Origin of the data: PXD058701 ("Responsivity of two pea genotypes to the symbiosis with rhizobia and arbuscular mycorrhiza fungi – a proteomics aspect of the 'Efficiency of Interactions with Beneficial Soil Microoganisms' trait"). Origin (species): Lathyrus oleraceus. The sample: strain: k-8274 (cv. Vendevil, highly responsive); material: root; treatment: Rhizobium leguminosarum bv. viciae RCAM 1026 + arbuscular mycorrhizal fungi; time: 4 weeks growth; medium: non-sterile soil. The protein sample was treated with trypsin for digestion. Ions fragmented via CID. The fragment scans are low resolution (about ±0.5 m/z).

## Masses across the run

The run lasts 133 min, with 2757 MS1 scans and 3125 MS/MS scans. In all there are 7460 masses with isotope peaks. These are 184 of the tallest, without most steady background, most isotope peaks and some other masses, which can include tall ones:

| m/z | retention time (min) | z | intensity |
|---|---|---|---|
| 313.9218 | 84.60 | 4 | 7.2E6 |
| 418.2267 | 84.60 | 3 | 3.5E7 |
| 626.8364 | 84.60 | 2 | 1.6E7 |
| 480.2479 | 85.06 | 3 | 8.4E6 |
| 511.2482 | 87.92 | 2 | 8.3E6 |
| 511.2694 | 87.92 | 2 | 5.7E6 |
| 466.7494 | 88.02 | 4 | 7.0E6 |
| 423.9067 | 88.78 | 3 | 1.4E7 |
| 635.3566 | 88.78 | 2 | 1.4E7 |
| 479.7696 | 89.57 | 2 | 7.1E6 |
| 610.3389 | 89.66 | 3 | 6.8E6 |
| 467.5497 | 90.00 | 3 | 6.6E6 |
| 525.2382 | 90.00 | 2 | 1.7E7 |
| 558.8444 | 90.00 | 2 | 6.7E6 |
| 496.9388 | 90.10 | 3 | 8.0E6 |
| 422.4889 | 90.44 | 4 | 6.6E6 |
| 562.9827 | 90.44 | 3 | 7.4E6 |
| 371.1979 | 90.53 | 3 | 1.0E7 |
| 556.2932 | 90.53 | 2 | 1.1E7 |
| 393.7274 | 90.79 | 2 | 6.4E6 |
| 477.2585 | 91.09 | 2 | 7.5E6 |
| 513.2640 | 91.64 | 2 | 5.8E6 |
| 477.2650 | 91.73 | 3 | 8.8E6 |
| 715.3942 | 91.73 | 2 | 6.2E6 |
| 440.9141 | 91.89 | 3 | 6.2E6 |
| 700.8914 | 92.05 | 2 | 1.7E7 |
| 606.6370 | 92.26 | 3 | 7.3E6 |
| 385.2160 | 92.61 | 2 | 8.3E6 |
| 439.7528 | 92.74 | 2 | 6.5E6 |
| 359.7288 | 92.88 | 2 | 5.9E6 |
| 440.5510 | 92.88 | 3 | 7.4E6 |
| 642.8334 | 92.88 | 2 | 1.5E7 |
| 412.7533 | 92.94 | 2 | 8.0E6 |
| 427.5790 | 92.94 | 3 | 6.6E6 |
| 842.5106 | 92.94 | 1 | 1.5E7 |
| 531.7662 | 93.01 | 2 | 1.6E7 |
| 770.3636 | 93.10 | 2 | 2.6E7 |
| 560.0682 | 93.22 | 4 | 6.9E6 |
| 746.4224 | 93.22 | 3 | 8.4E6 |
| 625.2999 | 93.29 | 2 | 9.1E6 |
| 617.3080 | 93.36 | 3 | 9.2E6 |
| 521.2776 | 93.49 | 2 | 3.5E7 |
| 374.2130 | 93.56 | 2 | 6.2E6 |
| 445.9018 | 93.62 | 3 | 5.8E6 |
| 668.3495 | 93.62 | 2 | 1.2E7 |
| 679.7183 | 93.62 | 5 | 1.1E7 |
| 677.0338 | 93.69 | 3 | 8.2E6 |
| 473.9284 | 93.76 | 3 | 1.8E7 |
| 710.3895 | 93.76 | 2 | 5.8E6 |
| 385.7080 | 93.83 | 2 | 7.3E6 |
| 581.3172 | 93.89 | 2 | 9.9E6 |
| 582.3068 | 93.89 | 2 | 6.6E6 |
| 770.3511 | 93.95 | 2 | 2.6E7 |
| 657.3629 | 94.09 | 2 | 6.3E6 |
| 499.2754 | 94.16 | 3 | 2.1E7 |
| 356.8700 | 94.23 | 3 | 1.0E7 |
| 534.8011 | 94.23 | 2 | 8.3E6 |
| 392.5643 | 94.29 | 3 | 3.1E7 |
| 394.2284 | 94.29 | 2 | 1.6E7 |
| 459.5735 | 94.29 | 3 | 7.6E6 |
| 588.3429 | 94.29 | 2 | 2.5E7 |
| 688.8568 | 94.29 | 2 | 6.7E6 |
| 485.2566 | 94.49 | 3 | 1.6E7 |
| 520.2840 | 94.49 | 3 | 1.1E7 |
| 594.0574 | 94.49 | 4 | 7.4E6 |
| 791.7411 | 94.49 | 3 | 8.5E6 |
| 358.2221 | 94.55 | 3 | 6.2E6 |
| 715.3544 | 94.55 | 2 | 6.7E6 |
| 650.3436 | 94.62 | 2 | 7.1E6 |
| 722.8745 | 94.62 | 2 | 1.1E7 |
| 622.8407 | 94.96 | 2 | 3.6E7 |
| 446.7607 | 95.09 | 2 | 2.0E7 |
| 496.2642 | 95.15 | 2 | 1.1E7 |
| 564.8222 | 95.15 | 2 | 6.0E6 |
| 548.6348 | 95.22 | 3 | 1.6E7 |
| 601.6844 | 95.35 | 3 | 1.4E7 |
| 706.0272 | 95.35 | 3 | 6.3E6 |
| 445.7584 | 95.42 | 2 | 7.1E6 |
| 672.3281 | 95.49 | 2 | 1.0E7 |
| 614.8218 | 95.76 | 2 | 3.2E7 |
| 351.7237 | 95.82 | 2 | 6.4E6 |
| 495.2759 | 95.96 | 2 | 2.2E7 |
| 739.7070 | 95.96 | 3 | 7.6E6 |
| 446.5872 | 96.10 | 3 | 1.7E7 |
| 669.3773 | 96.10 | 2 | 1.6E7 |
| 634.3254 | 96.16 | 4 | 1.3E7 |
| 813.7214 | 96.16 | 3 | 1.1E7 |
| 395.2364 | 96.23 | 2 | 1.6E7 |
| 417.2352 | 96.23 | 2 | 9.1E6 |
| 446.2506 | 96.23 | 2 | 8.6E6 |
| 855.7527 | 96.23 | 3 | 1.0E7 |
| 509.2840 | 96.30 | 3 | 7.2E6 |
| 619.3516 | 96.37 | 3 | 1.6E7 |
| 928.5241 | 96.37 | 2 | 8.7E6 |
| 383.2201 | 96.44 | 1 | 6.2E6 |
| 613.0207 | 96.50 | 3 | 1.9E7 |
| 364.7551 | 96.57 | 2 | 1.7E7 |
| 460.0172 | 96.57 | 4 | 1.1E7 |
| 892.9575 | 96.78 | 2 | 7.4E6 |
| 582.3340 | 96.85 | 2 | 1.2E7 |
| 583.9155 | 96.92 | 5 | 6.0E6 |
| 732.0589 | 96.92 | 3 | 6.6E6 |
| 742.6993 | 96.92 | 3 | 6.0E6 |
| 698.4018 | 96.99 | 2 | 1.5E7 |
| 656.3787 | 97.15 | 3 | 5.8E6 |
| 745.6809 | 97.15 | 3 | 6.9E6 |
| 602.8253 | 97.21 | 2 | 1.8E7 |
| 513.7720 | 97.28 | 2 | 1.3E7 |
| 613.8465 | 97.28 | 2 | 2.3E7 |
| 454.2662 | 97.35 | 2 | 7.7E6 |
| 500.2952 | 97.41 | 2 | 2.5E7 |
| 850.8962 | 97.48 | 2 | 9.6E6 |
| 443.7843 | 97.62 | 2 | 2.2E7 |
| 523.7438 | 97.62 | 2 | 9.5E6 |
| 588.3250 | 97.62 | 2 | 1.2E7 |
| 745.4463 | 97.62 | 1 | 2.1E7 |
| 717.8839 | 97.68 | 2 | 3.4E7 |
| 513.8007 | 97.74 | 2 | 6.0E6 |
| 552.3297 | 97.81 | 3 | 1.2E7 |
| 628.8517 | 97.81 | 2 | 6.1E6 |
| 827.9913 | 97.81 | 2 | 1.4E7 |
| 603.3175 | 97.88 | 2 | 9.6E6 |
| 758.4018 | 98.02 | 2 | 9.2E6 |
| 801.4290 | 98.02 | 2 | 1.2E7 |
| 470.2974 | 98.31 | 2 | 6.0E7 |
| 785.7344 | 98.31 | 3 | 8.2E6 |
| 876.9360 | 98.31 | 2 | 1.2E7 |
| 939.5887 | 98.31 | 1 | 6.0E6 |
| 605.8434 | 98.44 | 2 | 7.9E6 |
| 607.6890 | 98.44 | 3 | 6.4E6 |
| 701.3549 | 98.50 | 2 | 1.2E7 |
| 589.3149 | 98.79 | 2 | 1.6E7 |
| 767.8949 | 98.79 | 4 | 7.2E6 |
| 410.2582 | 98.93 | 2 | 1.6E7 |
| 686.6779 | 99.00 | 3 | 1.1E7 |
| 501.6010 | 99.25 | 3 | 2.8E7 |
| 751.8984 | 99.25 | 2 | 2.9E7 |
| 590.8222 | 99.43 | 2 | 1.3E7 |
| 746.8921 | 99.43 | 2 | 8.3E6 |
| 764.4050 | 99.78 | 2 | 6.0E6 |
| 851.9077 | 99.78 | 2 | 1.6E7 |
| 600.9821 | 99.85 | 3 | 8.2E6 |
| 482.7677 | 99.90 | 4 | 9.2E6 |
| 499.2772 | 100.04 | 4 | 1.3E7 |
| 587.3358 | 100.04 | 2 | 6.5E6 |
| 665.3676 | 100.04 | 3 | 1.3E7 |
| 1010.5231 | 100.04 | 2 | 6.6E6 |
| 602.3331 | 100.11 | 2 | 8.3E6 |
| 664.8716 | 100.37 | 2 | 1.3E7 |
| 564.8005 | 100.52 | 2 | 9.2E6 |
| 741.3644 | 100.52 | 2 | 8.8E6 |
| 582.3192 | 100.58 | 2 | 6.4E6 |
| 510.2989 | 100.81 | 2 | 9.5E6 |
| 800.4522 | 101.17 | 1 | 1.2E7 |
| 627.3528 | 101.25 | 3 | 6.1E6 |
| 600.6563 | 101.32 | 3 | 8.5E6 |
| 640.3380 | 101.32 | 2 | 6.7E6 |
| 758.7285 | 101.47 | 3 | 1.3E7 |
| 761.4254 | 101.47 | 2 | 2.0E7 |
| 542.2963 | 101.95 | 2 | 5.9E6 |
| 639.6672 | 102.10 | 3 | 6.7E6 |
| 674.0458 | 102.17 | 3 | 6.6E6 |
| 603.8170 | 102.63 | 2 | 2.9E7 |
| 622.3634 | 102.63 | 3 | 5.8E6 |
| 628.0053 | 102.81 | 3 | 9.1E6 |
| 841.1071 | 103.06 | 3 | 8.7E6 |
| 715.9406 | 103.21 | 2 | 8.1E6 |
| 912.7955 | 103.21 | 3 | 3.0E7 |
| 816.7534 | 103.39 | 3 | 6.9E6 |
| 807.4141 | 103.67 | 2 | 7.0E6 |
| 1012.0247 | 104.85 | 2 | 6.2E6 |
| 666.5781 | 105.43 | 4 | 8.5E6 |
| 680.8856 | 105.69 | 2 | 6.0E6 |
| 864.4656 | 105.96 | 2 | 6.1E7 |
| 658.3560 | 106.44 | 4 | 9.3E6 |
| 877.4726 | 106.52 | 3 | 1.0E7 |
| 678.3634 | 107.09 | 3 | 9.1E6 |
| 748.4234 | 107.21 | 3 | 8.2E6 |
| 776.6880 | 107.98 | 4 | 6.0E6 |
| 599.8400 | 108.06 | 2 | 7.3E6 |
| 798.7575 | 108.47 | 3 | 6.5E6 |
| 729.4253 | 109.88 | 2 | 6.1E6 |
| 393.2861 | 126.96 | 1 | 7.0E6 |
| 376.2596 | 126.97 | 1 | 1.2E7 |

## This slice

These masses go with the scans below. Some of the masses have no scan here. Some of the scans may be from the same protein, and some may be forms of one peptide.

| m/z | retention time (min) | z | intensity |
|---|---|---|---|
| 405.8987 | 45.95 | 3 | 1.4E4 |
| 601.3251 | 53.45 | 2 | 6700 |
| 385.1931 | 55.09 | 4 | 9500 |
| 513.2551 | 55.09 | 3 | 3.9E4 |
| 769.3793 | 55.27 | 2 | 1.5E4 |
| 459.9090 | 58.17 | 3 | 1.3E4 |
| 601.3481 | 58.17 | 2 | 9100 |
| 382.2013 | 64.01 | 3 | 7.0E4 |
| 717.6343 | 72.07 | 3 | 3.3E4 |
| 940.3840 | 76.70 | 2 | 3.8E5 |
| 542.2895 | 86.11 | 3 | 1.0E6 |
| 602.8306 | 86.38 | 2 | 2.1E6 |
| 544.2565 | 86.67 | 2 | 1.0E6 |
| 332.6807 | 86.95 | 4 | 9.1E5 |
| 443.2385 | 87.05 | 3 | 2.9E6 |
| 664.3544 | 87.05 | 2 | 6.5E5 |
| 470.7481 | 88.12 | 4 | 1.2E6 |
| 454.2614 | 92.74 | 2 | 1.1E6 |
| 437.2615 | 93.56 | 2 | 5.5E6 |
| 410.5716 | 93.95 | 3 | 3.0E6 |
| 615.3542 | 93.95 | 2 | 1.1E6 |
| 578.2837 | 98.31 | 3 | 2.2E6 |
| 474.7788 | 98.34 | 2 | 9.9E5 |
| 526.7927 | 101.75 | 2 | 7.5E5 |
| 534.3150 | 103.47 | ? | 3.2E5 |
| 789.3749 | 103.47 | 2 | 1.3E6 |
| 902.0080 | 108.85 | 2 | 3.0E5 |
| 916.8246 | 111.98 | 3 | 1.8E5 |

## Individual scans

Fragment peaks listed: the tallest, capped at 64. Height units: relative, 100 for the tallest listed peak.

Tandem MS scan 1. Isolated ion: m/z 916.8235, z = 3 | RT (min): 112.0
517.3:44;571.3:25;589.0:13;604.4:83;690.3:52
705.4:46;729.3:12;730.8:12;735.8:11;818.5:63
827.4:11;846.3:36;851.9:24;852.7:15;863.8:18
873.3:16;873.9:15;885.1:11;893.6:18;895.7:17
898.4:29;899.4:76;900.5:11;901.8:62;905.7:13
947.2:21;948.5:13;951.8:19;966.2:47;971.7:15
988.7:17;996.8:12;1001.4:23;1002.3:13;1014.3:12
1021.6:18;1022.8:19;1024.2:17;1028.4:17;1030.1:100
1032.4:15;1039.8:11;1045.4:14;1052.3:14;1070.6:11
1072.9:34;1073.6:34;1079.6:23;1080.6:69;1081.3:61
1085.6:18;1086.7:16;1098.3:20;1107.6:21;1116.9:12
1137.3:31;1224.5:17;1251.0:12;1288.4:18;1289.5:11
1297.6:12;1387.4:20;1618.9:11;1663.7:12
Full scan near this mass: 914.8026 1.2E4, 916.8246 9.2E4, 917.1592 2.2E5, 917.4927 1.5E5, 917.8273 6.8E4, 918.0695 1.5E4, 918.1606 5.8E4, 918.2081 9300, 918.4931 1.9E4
Putative peptide: (ac)-STASSITGVTVELVEFPAVLTSPATTK [99%]
Source protein: Chalcone-flavonone isomerase family protein (KIW84_066408, A0A9D5A8K2)
Peak labels: y5 = 517.3 | b6-H2O = 571.3 | y6 = 604.4 | b7 = 690.3 | y7 = 705.4 | b8-H2O = 729.3 | y14 2+ = 730.8 | y8 = 818.5 | b9 = 846.3 | y16 2+ = 851.9 | y17 2+ = 901.8 | b10 = 947.2 | b19 2+ = 966.2 | y10 = 988.7 | y19 2+ = 1001.4 | b20 2+ = 1022.8 | b11-H2O = 1028.4 | y20 2+ = 1030.1 | b21 2+ = 1072.9 | y21 2+ = 1080.6 | y11 = 1085.6 | b22-H2O 2+ = 1107.6 | b22 2+ = 1116.9 | y22 2+ = 1137.3 | y24 2+ = 1224.5 | b13 = 1288.4 | b13 M+1 = 1289.5 | b16 = 1663.7

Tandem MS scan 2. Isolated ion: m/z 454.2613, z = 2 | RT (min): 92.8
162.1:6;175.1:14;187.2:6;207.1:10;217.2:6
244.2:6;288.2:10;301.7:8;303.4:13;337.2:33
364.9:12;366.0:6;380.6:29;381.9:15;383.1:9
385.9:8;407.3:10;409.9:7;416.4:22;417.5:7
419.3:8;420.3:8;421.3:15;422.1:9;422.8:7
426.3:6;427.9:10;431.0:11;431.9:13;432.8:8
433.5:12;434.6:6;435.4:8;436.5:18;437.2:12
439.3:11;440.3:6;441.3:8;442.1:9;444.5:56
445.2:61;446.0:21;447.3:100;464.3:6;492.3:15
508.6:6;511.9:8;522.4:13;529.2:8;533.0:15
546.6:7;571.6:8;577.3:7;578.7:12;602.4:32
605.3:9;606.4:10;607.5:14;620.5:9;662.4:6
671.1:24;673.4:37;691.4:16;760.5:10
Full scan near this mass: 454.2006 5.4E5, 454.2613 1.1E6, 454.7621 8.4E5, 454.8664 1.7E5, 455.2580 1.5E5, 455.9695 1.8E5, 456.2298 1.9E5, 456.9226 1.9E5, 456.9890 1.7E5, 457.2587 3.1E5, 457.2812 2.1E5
Putative peptide: FSAWIKR [99%]
Source protein: Glutathione S-transferase (KIW84_021437, A0A9D5B9B4)
Peak labels: y1 = 175.1 | a2 = 207.1 | b2-H2O = 217.2 | b3-H2O = 288.2 | y4 2+ = 301.7 | y2 = 303.4 | y5 2+ = 337.2 | y3 = 416.4 | y3 M+1 = 417.5 | prec-H2O 2+ = 445.2 | a4 = 464.3 | b4 = 492.3 | y4 = 602.4 | b5 = 605.3 | y5 = 673.4 | y6 = 760.5

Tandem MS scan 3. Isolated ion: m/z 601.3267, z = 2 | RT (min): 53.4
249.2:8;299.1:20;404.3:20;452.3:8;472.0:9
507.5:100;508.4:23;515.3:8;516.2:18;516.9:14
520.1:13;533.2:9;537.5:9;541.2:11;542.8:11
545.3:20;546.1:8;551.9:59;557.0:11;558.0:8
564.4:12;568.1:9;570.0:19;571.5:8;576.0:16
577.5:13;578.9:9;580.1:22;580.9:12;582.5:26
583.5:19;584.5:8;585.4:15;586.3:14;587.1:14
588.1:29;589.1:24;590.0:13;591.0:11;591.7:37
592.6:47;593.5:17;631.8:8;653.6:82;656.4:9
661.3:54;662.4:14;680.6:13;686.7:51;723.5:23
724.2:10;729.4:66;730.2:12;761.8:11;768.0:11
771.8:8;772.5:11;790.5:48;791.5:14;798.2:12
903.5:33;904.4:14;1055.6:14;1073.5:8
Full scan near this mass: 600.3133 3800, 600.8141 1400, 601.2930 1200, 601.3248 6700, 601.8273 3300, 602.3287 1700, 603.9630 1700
Putative peptide: VAQIEGAEKEK [98%]
Source protein: CCT-beta (KIW84_034237, A0A9D4XY30)
Peak labels: b3 = 299.1 | y3 = 404.3 | y8 2+ = 452.3 | y4-H2O = 515.3 | y4-NH3 or y9 2+ = 516.2 | y4 = 533.2 | b5 = 541.2 | y10 2+ = 551.9 | prec-H2O 2+ = 592.6 | y6 = 661.3 | y6 M+1 = 662.4 | y7 = 790.5 | y7 M+1 = 791.5 | b8 = 798.2 | y8 = 903.5 | y8 M+1 = 904.4 | b10 = 1055.6

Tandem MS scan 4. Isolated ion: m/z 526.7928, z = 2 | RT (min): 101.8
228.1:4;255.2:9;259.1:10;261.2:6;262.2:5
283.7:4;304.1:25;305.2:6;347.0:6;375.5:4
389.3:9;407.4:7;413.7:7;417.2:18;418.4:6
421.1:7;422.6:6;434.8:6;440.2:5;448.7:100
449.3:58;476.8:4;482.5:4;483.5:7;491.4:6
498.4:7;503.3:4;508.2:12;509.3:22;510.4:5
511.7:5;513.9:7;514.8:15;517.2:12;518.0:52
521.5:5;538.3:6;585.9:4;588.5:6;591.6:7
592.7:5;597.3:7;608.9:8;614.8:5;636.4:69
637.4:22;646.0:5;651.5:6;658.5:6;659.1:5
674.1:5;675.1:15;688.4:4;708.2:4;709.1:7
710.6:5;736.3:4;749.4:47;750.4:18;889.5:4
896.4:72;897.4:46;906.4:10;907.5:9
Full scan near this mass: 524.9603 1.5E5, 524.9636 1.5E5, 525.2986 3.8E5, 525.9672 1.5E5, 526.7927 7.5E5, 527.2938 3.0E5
Putative peptide: GVFIDGGFLK [95%]
Source protein: a variant or close relative of Chalcone-flavonone isomerase family protein (KIW84_066408, A0A9D5A8K2)
Peak labels: b3 = 304.1 | a4 or y3-H2O = 389.3 | y3 = 407.4 | b4 = 417.2 | b4 M+1 = 418.4 | y8 2+ = 448.7 | y5-H2O = 503.3 | prec-H2O 2+ = 518.0 | y6 = 636.4 | y6 M+1 = 637.4 | y7 = 749.4 | y7 M+1 = 750.4 | y8 = 896.4 | y8 M+1 = 897.4 | b9 = 906.4

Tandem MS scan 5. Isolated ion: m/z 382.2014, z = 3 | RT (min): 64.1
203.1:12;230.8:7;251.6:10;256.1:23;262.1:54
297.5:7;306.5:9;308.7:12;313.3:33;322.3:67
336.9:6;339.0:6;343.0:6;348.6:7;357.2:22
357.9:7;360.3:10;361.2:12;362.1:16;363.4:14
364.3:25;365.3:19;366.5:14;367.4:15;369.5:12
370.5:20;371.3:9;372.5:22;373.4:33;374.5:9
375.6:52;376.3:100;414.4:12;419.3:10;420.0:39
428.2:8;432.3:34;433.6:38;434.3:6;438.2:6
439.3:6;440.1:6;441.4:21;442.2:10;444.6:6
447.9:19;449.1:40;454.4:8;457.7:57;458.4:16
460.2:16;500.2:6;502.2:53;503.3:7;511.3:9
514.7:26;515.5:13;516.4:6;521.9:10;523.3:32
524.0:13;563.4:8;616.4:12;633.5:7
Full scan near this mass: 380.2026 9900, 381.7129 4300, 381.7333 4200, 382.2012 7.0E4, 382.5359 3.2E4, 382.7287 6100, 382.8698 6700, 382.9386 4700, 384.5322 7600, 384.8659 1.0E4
Putative peptide: VMRDPNGISR [98%]
Source protein: Polyadenylate-binding protein (KIW84_073253, A0A9D4VN47)
Peak labels: a2 = 203.1 | b4 2+ = 251.6 | y2 = 262.1 | y6 2+ = 322.3 | b6 2+ or y3-H2O = 357.2 | prec-H2O 3+ = 376.3 | y4 = 432.3 | y8 2+ = 457.7 | b4 = 502.2 | b4 M+1 = 503.3 | y9 2+ = 523.3

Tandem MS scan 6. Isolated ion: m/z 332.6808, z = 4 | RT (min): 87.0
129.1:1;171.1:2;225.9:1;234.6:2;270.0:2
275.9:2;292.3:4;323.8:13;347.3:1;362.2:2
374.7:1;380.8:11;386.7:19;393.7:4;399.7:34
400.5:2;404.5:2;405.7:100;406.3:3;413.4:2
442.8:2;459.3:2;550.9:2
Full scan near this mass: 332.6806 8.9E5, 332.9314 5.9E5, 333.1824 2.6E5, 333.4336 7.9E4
Putative peptide: LGGFKIEDHSPK [99%]
Source protein: Glutathione S-transferase (KIW84_021437, A0A9D5B9B4)
Peak labels: b2 = 171.1 | y4 2+ = 234.6 | y7 3+ = 275.9 | y5 2+ = 292.3 | y10-H2O 3+ = 380.8 | y10 3+ = 386.7 | y11-H2O 3+ = 399.7 | y11 3+ = 405.7 | y7 2+ = 413.4

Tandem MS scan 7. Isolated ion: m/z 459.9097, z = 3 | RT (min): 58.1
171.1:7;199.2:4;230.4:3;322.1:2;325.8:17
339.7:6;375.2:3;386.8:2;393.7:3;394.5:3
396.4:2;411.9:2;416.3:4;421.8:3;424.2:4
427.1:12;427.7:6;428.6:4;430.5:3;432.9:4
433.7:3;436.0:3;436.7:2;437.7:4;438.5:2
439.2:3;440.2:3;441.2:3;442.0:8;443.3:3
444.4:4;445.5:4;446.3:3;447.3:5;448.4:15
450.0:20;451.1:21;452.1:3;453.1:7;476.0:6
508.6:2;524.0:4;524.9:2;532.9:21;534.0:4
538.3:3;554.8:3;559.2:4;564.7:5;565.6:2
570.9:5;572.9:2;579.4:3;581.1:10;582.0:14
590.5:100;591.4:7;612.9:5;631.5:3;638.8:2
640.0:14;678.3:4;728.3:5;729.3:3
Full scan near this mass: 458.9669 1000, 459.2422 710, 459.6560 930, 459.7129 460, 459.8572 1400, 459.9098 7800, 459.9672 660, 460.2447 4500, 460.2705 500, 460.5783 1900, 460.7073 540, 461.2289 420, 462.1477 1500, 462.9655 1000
Putative peptide: VVDNKGDAEKFR [99%]
Source protein: CCT-beta (KIW84_034237, A0A9D4XY30)
Peak labels: y2 = 322.1 | y5 2+ = 325.8 | y11 3+ = 427.1 | y3 = 450.0 | y9 2+ = 532.9 | y10-H2O 2+ = 581.1 | y10 2+ = 590.5 | y11 2+ = 640.0 | b7 = 728.3 | b7 M+1 = 729.3

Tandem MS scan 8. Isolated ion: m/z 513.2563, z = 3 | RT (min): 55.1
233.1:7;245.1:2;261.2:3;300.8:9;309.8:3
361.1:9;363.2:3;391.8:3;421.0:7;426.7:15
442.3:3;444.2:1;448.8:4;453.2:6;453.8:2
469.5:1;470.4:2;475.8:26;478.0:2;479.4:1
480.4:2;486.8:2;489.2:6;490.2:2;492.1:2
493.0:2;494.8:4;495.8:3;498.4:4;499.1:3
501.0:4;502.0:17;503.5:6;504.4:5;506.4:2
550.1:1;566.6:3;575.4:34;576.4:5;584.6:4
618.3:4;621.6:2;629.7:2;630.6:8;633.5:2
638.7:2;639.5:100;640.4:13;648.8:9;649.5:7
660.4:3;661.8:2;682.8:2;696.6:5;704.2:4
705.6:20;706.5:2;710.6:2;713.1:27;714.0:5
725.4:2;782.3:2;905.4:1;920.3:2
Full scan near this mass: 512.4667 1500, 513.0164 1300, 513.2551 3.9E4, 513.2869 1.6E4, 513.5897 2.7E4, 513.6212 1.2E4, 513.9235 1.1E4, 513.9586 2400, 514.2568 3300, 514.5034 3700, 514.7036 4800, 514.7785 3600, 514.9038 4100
Putative peptide: IFKDEASEEKGER [99%]
Source protein: CCT-beta (KIW84_034237, A0A9D4XY30)
Peak labels: a2 = 233.1 | b2 = 261.2 | y3 = 361.1 | y11 3+ = 426.7 | y8 2+ = 453.2 | y12 3+ = 475.8 | y4 = 489.2 | y4 M+1 = 490.2 | y10 2+ = 575.4 | y5 = 618.3 | y11 2+ = 639.5 | y12 2+ = 713.1 | b8 = 920.3

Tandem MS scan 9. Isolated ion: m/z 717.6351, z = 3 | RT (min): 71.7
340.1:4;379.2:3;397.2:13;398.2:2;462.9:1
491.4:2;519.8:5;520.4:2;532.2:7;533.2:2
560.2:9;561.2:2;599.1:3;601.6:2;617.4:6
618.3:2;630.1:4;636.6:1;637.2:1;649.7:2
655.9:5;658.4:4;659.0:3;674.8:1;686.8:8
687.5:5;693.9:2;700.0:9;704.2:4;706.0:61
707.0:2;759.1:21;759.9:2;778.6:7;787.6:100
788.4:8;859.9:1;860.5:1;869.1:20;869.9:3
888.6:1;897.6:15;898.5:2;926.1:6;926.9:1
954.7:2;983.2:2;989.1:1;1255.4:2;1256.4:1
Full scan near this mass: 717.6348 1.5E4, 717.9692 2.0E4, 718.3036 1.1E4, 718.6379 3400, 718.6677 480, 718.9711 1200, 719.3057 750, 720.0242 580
Putative peptide: EGGGGGYGSGGGGYGGGGYGGSRDR [99%]
Source protein: RRM domain-containing protein (KIW84_074274, A0A9D5A092)
Peak labels: b5-H2O = 340.1 | b6-H2O = 397.2 | b6-H2O M+1 = 398.2 | b7-H2O = 560.2 | b7-H2O M+1 = 561.2 | y12 2+ = 601.6 | b8-H2O = 617.4 | b8-H2O M+1 = 618.3 | y13 2+ = 630.1 | y23 3+ = 655.9 | y14 2+ = 658.4 | y15 2+ = 686.8 | b9-H2O = 704.2 | y17 2+ = 759.1 | y18 2+ = 787.6 | y19 2+ = 869.1 | y20 2+ = 897.6 | y21 2+ = 926.1 | y22 2+ = 954.7 | y23 2+ = 983.2

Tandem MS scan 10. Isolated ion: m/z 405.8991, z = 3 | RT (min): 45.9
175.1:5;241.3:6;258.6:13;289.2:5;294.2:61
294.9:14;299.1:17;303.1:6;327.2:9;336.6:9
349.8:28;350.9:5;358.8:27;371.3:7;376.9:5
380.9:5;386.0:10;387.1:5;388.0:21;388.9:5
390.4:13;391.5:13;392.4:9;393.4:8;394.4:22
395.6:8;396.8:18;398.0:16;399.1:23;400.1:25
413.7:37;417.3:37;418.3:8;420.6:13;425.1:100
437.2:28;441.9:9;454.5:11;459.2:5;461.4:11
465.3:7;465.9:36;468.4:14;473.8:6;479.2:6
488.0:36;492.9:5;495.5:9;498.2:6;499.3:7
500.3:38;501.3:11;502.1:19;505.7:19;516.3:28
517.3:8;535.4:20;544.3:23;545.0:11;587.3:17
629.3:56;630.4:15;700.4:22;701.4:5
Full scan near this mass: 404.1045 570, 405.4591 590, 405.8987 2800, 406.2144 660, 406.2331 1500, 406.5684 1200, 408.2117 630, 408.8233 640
Putative peptide: RLTEEAVNRK [98%]
Source protein: protein-serine/threonine phosphatase (KIW84_056776, A0A9D5AN05)
Peak labels: y5 2+ = 294.2 | y6 2+ = 358.8 | b3 = 371.3 | y3 = 417.3 | y3 M+1 = 418.3 | y8 2+ = 473.8 | y4-NH3 = 499.3 | b4 = 500.3 | b4 M+1 = 501.3 | y4 = 516.3 | y4 M+1 = 517.3 | b9 2+ = 535.4 | y5 = 587.3 | b5 = 629.3 | b5 M+1 = 630.4 | b6 = 700.4 | b6 M+1 = 701.4

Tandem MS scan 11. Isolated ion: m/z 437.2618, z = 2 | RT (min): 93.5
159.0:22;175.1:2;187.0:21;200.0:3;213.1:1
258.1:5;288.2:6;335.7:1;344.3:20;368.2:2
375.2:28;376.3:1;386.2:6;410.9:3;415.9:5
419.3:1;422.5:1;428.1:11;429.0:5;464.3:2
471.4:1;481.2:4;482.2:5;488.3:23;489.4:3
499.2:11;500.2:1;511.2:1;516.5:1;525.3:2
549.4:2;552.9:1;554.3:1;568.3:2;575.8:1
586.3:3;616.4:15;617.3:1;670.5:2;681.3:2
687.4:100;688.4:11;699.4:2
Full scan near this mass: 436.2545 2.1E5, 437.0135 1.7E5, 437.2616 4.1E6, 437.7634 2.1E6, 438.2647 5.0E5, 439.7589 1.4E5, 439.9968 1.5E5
Putative peptide: unassigned

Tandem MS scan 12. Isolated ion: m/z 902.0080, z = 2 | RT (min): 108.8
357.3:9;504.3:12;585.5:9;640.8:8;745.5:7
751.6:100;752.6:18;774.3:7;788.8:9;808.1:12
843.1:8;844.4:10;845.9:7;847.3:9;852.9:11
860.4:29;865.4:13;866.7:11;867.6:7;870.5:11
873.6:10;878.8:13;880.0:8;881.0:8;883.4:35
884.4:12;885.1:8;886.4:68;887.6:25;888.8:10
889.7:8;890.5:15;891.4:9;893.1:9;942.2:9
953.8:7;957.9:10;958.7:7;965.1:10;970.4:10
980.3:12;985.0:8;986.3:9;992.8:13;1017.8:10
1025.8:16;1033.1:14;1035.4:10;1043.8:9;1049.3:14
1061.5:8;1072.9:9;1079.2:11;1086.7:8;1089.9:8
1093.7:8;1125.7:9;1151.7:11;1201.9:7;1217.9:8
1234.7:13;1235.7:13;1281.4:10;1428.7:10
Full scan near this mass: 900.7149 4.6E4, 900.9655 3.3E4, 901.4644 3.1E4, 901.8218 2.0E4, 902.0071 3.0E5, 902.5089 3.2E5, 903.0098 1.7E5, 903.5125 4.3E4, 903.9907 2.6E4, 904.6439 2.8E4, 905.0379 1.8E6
Putative peptide: TSIPGIFAVGDVAAFPLK [90%]
Source protein: monodehydroascorbate reductase (NADH) (KIW84_070820, A0A9D4ZSE2)
Peak labels: y3 = 357.3 | y4 = 504.3 | y7 = 745.5 | y15 2+ = 751.6 | y16 2+ = 808.1 | y8 = 860.4 | b9 = 886.4 | prec-H2O 2+ = 893.1 | y12 = 1234.7 | b15-H2O = 1428.7

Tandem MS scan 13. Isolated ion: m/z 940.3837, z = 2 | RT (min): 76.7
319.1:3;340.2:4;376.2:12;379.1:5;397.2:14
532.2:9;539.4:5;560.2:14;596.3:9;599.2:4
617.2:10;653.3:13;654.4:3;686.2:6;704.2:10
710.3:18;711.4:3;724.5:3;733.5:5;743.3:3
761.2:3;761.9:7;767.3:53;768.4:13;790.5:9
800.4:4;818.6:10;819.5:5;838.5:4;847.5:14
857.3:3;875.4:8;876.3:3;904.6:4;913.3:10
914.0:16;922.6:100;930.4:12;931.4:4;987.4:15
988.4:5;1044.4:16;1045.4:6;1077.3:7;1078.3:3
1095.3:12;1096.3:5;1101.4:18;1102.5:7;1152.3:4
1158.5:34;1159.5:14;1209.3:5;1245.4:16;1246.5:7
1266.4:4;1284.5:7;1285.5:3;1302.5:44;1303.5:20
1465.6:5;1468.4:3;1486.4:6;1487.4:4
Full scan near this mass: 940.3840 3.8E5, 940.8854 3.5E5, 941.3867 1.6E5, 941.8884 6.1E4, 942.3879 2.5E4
Relative to scan 9, the neutral mass is about 271.13 Da lighter. Shifted by that mass, divided by the ion's charge: that scan's y19 2+ to 733.5 (y17 2+ here), y20 2+ to 761.9 (y18 2+ here), y21 2+ to 790.5 (y19 2+ here), y23 2+ to 847.5 (y21 2+ here).
Putative peptide: EGGGGGYGSGGGGYGGGGYGGSR [99%]
Source protein: RRM domain-containing protein (KIW84_074274, A0A9D5A092)
Peak labels: y3 = 319.1 | b5-H2O = 340.2 | y4 = 376.2 | b6-H2O = 397.2 | y5 = 539.4 | b7-H2O = 560.2 | y6 = 596.3 | b8-H2O = 617.2 | y7 = 653.3 | y7 M+1 = 654.4 | b9-H2O = 704.2 | y8 = 710.3 | y8 M+1 = 711.4 | y17 2+ = 733.5 | y18 2+ = 761.9 | y9 = 767.3 | y9 M+1 = 768.4 | y19 2+ = 790.5 | y21 2+ = 847.5 | b12-H2O = 875.4 | b12-H2O M+1 = 876.3 | y10-NH3 = 913.3 | y10 = 930.4 | y11 = 987.4 | y11 M+1 = 988.4 | y12 = 1044.4 | y12 M+1 = 1045.4 | y13 = 1101.4 | y13 M+1 = 1102.5 | y14 = 1158.5 | y14 M+1 = 1159.5 | b16-H2O = 1209.3 | y15 = 1245.4 | y15 M+1 = 1246.5 | b17-H2O = 1266.4 | b17 = 1284.5 | y16 = 1302.5 | y16 M+1 = 1303.5 | y17 = 1465.6 | b19-H2O = 1486.4 | b19-H2O M+1 = 1487.4

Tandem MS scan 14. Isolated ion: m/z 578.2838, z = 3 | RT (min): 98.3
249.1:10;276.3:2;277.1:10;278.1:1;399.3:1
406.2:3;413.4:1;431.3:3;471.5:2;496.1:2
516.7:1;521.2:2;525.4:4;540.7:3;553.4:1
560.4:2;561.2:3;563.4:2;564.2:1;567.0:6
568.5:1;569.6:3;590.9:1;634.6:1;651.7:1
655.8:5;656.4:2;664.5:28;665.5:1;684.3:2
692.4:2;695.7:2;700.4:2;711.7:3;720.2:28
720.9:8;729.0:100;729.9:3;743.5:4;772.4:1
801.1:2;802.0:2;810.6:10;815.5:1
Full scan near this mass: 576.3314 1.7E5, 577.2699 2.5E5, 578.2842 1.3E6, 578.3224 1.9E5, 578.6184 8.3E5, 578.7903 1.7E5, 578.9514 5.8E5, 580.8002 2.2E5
Putative peptide: LYEFMKNDNFKIGN [99%]
Source protein: Chalcone-flavonone isomerase family protein (KIW84_066408, A0A9D5A8K2)
Peak labels: a2 = 249.1 | b2 = 277.1 | b3 = 406.2 | y4 = 431.3 | y9 2+ = 525.4 | y5-NH3 = 561.2 | y11 2+ = 664.5 | y6 = 692.4 | y12-H2O 2+ or y12-NH3 2+ = 720.2 | y12 2+ = 729.0 | y13 2+ = 810.6

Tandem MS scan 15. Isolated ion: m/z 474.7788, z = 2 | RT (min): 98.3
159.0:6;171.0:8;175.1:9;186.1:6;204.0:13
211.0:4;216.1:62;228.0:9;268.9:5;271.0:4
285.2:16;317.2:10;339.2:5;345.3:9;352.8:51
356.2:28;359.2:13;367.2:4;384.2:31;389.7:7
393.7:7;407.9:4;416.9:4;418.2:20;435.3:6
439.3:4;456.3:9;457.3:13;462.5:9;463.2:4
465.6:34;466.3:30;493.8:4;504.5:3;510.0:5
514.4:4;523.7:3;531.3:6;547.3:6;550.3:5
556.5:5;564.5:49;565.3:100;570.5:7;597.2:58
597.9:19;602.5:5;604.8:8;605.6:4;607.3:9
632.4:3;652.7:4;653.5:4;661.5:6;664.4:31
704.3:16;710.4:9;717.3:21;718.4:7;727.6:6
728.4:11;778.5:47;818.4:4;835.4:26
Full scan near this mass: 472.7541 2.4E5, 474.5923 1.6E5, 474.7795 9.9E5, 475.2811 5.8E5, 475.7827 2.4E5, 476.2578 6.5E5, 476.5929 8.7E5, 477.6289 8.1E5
Putative peptide: LGNVFTIGK [99%]
Source protein: 40S ribosomal protein S4 (KIW84_021041, A0A9D4YCE0)
Peak labels: b2 = 171.0 | y2-H2O = 186.1 | y2 = 204.0 | b3 = 285.2 | y3 = 317.2 | b4-NH3 = 367.2 | b4 = 384.2 | y7 2+ = 389.7 | y4 = 418.2 | prec-H2O 2+ = 465.6 | b5 = 531.3 | y5-H2O = 547.3 | y5 = 565.3 | b6 = 632.4 | y6 = 664.4 | b7-NH3 = 728.4 | y7 = 778.5 | y8-NH3 = 818.4 | y8 = 835.4

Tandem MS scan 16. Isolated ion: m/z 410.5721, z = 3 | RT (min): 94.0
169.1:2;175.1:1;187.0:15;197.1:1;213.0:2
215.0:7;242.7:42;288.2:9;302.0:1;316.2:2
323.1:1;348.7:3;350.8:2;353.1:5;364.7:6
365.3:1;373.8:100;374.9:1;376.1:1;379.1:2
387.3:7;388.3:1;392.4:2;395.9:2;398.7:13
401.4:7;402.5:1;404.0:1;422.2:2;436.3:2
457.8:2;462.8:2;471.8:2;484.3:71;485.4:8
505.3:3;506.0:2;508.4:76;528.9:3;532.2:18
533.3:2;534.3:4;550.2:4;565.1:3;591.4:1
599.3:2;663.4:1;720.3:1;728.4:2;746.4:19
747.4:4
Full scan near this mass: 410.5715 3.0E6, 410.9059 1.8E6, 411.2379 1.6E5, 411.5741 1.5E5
Putative peptide: TIRYPDPVIR [99%]
Source protein: 40S ribosomal protein S4 (KIW84_021041, A0A9D4YCE0)
Peak labels: a2 = 187.0 | b2 = 215.0 | y4 2+ = 242.7 | y2 = 288.2 | b5 2+ = 316.2 | y6 2+ = 348.7 | b3-H2O = 353.1 | b6-H2O 2+ = 364.7 | b6 2+ = 373.8 | y3 = 387.3 | y3 M+1 = 388.3 | y4 = 484.3 | y4 M+1 = 485.4 | y8 2+ = 508.4 | b4 = 534.3 | y9 2+ = 565.1 | b6 = 746.4 | b6 M+1 = 747.4

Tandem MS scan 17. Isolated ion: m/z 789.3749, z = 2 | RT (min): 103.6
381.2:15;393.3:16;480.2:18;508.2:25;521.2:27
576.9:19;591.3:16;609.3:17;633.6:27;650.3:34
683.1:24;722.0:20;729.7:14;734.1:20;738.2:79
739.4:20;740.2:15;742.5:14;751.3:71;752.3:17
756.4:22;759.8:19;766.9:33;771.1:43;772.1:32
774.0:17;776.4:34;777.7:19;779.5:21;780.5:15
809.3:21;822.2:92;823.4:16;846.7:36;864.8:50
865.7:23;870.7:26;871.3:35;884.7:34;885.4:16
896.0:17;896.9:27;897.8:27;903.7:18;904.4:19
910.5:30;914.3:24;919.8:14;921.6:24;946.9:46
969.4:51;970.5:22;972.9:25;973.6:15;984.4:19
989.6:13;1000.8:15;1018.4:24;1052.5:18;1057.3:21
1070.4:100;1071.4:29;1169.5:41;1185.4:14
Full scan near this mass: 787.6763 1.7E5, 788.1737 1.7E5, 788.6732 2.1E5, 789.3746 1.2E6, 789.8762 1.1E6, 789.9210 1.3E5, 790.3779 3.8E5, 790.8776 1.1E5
Putative peptide: GFGFVTFATEQSMR [99%]
Source protein: RRM domain-containing protein (KIW84_074274, A0A9D5A092)
Peak labels: a4 = 381.2 | a5 = 480.2 | b5 = 508.2 | y4 = 521.2 | b6-H2O = 591.3 | b6 = 609.3 | y5 = 650.3 | y6 = 751.3 | y6 M+1 = 752.3 | b7 = 756.4 | b8-H2O = 809.3 | y7 = 822.2 | y7 M+1 = 823.4 | b9-H2O = 910.5 | y8 = 969.4 | y8 M+1 = 970.5 | y9 = 1070.4 | y9 M+1 = 1071.4 | y10 = 1169.5 | b11 = 1185.4

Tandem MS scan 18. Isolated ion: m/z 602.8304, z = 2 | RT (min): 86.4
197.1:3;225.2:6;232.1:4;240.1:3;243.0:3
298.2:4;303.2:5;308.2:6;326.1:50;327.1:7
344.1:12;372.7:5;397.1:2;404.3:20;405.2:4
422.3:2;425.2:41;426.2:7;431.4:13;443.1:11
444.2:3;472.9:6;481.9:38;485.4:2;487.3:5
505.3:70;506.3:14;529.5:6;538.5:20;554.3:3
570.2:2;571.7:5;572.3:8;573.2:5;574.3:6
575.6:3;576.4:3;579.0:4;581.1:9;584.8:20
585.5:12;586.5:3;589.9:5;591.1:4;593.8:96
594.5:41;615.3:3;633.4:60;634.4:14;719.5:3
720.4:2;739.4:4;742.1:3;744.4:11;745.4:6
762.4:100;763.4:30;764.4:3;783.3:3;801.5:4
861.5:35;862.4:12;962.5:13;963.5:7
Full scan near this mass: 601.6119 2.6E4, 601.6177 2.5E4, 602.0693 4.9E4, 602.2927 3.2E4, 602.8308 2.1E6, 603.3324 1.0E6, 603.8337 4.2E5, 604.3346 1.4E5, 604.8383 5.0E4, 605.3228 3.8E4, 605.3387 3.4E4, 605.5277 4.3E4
Putative peptide: (ac)-SLTVEKTTAGR [99%]
Source protein: Adenosylhomocysteinase (KIW84_071912, A0A9D4VK01)
Peak labels: b2-H2O = 225.2 | y2 = 232.1 | y3 = 303.2 | b3-H2O = 326.1 | b3 = 344.1 | y4 = 404.3 | y4 M+1 = 405.2 | b4-H2O = 425.2 | b4-H2O M+1 = 426.2 | y8 2+ = 431.4 | b4 = 443.1 | b4 M+1 = 444.2 | y9 2+ = 481.9 | y5 = 505.3 | y5 M+1 = 506.3 | y10 2+ = 538.5 | b5-H2O = 554.3 | b5 = 572.3 | prec-H2O 2+ = 593.8 | y6-H2O = 615.3 | y6 = 633.4 | y6 M+1 = 634.4 | y7-H2O = 744.4 | y7 = 762.4 | y7 M+1 = 763.4 | b7-H2O = 783.3 | b7 = 801.5 | y8 = 861.5 | y8 M+1 = 862.4 | y9 = 962.5 | y9 M+1 = 963.5

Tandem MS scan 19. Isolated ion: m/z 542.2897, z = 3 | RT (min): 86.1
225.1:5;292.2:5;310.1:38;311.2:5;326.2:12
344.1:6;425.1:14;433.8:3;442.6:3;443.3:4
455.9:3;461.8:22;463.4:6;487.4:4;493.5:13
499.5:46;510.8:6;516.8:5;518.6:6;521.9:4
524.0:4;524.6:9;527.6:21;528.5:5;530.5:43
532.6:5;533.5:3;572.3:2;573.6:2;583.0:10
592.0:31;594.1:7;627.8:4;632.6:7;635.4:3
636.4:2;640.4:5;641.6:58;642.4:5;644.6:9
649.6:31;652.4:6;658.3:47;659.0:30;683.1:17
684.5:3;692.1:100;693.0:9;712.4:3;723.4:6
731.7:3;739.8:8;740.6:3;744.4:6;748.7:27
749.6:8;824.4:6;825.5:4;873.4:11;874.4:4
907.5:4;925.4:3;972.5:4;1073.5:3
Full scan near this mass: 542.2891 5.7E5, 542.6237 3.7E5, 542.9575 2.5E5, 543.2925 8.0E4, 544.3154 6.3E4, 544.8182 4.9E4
Compared with scan 18, the neutral mass is about 420.20 Da heavier. Shared peaks include scan 18's b3, b4 and b5. Shifted by that mass, divided by the ion's charge: scan 18's y2 to 652.4 (y5 here), y3 to 723.4 (y6 here), y4 to 824.4 (y7 here), y5 to 925.4 (y8 here), y8 2+ to 641.6 (y11 2+ here).
Putative peptide: (ac)-SLTVEKTTAGREYK [99%]
Source protein: Adenosylhomocysteinase (KIW84_071912, A0A9D4VK01)
Peak labels: y2-H2O = 292.2 | y2 = 310.1 | b3-H2O = 326.2 | b3 = 344.1 | b4-H2O = 425.1 | b4 = 443.3 | y12 3+ = 461.8 | y8 2+ = 463.4 | b9 2+ = 487.4 | y13-H2O 3+ or b13 3+ = 493.5 | y13 3+ = 499.5 | y9 2+ = 527.6 | b5 = 572.3 | y10-H2O 2+ = 583.0 | y10 2+ = 592.0 | b11 2+ = 594.1 | y11 2+ = 641.6 | b12-H2O 2+ = 649.6 | y5 = 652.4 | b12 2+ = 658.3 | y12-H2O 2+ = 683.1 | y12 2+ = 692.1 | y6 = 723.4 | b13 2+ or y13-H2O 2+ = 739.8 | y13 2+ = 748.7 | y7 = 824.4 | y8 = 925.4

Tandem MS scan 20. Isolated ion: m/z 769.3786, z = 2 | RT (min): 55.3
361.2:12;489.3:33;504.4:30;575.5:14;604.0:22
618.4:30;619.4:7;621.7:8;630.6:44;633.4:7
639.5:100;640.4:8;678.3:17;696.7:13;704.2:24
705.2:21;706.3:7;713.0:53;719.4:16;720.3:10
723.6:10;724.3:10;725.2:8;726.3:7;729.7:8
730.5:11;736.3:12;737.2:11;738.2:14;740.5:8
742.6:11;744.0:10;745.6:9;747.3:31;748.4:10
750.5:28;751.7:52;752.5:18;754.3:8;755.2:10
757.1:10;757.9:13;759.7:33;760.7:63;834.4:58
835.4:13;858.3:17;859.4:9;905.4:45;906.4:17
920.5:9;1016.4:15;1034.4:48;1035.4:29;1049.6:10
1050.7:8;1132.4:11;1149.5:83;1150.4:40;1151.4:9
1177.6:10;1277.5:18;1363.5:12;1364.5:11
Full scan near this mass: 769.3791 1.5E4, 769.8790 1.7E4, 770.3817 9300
The same neutral mass as scan 8, at another charge and at about the same time. Recurring here: that scan's b8, y4, y5, y11 2+ and y12 2+.
Putative peptide: IFKDEASEEKGER [99%]
Source protein: CCT-beta (KIW84_034237, A0A9D4XY30)
Peak labels: a3 or y3 = 361.2 | y4 = 489.3 | b4 = 504.4 | y5 = 618.4 | y5 M+1 = 619.4 | b5 = 633.4 | y11 2+ = 639.5 | y12 2+ = 713.0 | y6 = 747.3 | y6 M+1 = 748.4 | prec-H2O 2+ = 760.7 | y7 = 834.4 | y7 M+1 = 835.4 | y8 = 905.4 | y8 M+1 = 906.4 | b8 = 920.5 | y9-H2O = 1016.4 | y9 = 1034.4 | y9 M+1 = 1035.4 | y10 = 1149.5 | y10 M+1 = 1150.4 | b10 = 1177.6 | y11 = 1277.5 | b12 = 1363.5 | b12 M+1 = 1364.5

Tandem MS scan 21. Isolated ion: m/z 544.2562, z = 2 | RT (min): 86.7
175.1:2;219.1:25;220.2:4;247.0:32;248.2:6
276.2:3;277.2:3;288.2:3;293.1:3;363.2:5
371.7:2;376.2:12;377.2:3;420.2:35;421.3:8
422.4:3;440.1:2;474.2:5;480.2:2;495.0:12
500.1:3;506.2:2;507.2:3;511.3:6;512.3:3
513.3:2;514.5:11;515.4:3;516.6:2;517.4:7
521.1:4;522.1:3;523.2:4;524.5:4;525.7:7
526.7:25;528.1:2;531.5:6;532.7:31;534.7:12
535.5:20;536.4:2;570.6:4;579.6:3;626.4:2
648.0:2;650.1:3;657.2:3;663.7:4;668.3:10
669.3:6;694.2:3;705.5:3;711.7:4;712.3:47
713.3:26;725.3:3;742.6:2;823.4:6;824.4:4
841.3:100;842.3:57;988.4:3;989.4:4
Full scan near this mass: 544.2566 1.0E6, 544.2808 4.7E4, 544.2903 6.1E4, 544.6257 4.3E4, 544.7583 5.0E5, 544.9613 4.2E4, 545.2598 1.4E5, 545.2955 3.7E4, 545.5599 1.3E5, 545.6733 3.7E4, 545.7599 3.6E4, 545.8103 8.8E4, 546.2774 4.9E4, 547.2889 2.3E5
Putative peptide: VFEYEGSTR [99%]
Source protein: monodehydroascorbate reductase (NADH) (KIW84_070820, A0A9D4ZSE2)
Peak labels: y1 = 175.1 | a2 = 219.1 | b2 = 247.0 | y2 = 276.2 | y3 = 363.2 | b3 = 376.2 | b3 M+1 = 377.2 | y4 = 420.2 | y8 2+ = 495.0 | prec-H2O 2+ = 535.5 | b5 = 668.3 | b5 M+1 = 669.3 | y6-H2O = 694.2 | y6 = 712.3 | y6 M+1 = 713.3 | b6 = 725.3 | y7-H2O = 823.4 | y7 = 841.3 | y7 M+1 = 842.3 | y8 = 988.4

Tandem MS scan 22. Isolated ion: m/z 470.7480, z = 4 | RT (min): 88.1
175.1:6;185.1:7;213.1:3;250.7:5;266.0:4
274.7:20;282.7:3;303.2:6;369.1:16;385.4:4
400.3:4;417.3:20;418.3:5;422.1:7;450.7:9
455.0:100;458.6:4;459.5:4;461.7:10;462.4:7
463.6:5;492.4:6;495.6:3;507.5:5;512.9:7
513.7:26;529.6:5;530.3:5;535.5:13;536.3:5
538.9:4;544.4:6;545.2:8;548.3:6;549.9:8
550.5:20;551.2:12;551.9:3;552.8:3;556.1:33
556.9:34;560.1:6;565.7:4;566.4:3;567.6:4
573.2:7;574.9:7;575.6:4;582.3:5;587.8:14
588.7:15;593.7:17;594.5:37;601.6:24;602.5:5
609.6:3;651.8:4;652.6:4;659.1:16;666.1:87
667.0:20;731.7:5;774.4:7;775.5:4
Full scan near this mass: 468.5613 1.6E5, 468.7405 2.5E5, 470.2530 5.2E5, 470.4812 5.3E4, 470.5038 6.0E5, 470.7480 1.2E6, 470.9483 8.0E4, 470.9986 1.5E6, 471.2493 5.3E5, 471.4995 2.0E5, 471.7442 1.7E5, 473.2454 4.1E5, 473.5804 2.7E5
Putative peptide: unassigned

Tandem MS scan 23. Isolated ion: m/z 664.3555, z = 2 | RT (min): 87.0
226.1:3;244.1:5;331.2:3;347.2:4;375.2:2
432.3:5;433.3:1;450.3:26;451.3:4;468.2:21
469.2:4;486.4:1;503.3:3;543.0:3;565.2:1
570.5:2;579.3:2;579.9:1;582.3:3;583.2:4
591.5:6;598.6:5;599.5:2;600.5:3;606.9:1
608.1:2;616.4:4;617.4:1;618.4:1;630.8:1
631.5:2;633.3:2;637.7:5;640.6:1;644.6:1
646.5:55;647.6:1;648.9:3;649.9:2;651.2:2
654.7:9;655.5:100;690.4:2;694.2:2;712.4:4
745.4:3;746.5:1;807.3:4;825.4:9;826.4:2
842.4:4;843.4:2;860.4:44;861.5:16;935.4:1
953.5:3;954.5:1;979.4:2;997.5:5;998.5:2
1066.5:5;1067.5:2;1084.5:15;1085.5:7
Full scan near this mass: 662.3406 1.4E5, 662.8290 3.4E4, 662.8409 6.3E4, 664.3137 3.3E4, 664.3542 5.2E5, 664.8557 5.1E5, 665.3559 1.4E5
Putative peptide: LGGFKIEDHSPK [99%]
Source protein: Glutathione S-transferase (KIW84_021437, A0A9D5B9B4)
Peak labels: y2-H2O = 226.1 | y2 = 244.1 | y3 = 331.2 | a4 = 347.2 | y4-H2O = 450.3 | y4 = 468.2 | y4 M+1 = 469.2 | b5 = 503.3 | y10 2+ = 579.3 | y5 = 583.2 | b6 = 616.4 | b6 M+1 = 617.4 | prec-H2O 2+ = 655.5 | y6-H2O = 694.2 | y6 = 712.4 | b7 = 745.4 | b7 M+1 = 746.5 | y7-H2O = 807.3 | y7 = 825.4 | y7 M+1 = 826.4 | b8-H2O = 842.4 | b8 = 860.4 | b8 M+1 = 861.5 | y8 = 953.5 | y8 M+1 = 954.5 | b9 = 997.5 | b9 M+1 = 998.5 | b10-H2O = 1066.5 | b10 = 1084.5 | b10 M+1 = 1085.5

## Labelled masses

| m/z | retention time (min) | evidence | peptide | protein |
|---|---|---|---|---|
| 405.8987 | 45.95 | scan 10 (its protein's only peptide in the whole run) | RLTEEAVNRK | protein-serine/threonine phosphatase (A0A9D5AN05) (rests on one peptide) |
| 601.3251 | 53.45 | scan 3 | VAQIEGAEKEK | CCT-beta (A0A9D4XY30) |
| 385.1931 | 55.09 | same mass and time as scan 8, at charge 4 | IFKDEASEEKGER | CCT-beta (A0A9D4XY30) |
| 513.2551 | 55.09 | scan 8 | IFKDEASEEKGER | CCT-beta (A0A9D4XY30) |
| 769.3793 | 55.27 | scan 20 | IFKDEASEEKGER | CCT-beta (A0A9D4XY30) |
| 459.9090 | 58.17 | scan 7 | VVDNKGDAEKFR | CCT-beta (A0A9D4XY30) |
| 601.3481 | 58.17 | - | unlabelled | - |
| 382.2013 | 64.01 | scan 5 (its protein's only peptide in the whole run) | VMRDPNGISR | Polyadenylate-binding protein (A0A9D4VN47) (rests on one peptide) |
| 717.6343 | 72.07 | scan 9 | EGGGGGYGSGGGGYGGGGYGGSRDR | RRM domain-containing protein (A0A9D5A092) |
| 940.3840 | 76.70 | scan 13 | EGGGGGYGSGGGGYGGGGYGGSR | RRM domain-containing protein (A0A9D5A092) |
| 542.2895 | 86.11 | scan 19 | (ac)-SLTVEKTTAGREYK | Adenosylhomocysteinase (A0A9D4VK01) |
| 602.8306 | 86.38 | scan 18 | (ac)-SLTVEKTTAGR | Adenosylhomocysteinase (A0A9D4VK01) |
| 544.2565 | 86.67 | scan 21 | VFEYEGSTR | monodehydroascorbate reductase (NADH) (A0A9D4ZSE2) |
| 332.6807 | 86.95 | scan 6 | LGGFKIEDHSPK | Glutathione S-transferase (A0A9D5B9B4) |
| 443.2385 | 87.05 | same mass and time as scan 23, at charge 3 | LGGFKIEDHSPK | Glutathione S-transferase (A0A9D5B9B4) |
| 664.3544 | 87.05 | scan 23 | LGGFKIEDHSPK | Glutathione S-transferase (A0A9D5B9B4) |
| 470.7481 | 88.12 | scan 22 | unlabelled | - |
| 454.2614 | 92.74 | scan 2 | FSAWIKR | Glutathione S-transferase (A0A9D5B9B4) |
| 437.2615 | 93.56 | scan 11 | unlabelled | - |
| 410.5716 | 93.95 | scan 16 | TIRYPDPVIR | 40S ribosomal protein S4 (A0A9D4YCE0) |
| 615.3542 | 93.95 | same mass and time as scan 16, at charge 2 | TIRYPDPVIR | 40S ribosomal protein S4 (A0A9D4YCE0) |
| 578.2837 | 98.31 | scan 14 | LYEFMKNDNFKIGN | Chalcone-flavonone isomerase family protein (A0A9D5A8K2) |
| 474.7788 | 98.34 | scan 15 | LGNVFTIGK | 40S ribosomal protein S4 (A0A9D4YCE0) |
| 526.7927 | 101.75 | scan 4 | GVFIDGGFLK | a variant or close relative of Chalcone-flavonone isomerase family protein (A0A9D5A8K2) |
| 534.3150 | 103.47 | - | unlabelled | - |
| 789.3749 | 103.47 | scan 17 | GFGFVTFATEQSMR | RRM domain-containing protein (A0A9D5A092) |
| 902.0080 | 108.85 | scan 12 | TSIPGIFAVGDVAAFPLK | monodehydroascorbate reductase (NADH) (A0A9D4ZSE2) |
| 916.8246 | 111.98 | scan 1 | (ac)-STASSITGVTVELVEFPAVLTSPATTK | Chalcone-flavonone isomerase family protein (A0A9D5A8K2) |

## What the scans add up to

- Scans 1, 4 and 14: 3 peptides of Chalcone-flavonone isomerase family protein (KIW84_066408, A0A9D5A8K2) or of its close relatives.
- Scans 2, 6 and 23: 2 peptides of Glutathione S-transferase (KIW84_021437, A0A9D5B9B4). These scans cover residues 172-190 of its 221 residues.
- Scans 3, 7, 8 and 20: 3 peptides of CCT-beta (KIW84_034237, A0A9D4XY30). These scans cover residues 6-18, 140-151 and 259-269 of its 527 residues.
- Scans 9, 13 and 17: 3 peptides of RRM domain-containing protein (KIW84_074274, A0A9D5A092). These scans cover residues 50-63 and 120-144 of its 168 residues.
- Scans 12 and 21: 2 peptides of monodehydroascorbate reductase (NADH) (KIW84_070820, A0A9D4ZSE2). These scans cover residues 337-354 and 397-405 of its 491 residues.
- Scans 15 and 16: 2 peptides of 40S ribosomal protein S4 (KIW84_021041, A0A9D4YCE0). These scans cover residues 146-155 and 222-230 of its 265 residues.
- Scans 18 and 19: 2 peptides of Adenosylhomocysteinase (KIW84_071912, A0A9D4VK01). These scans cover residues 2-15 of its 245 residues.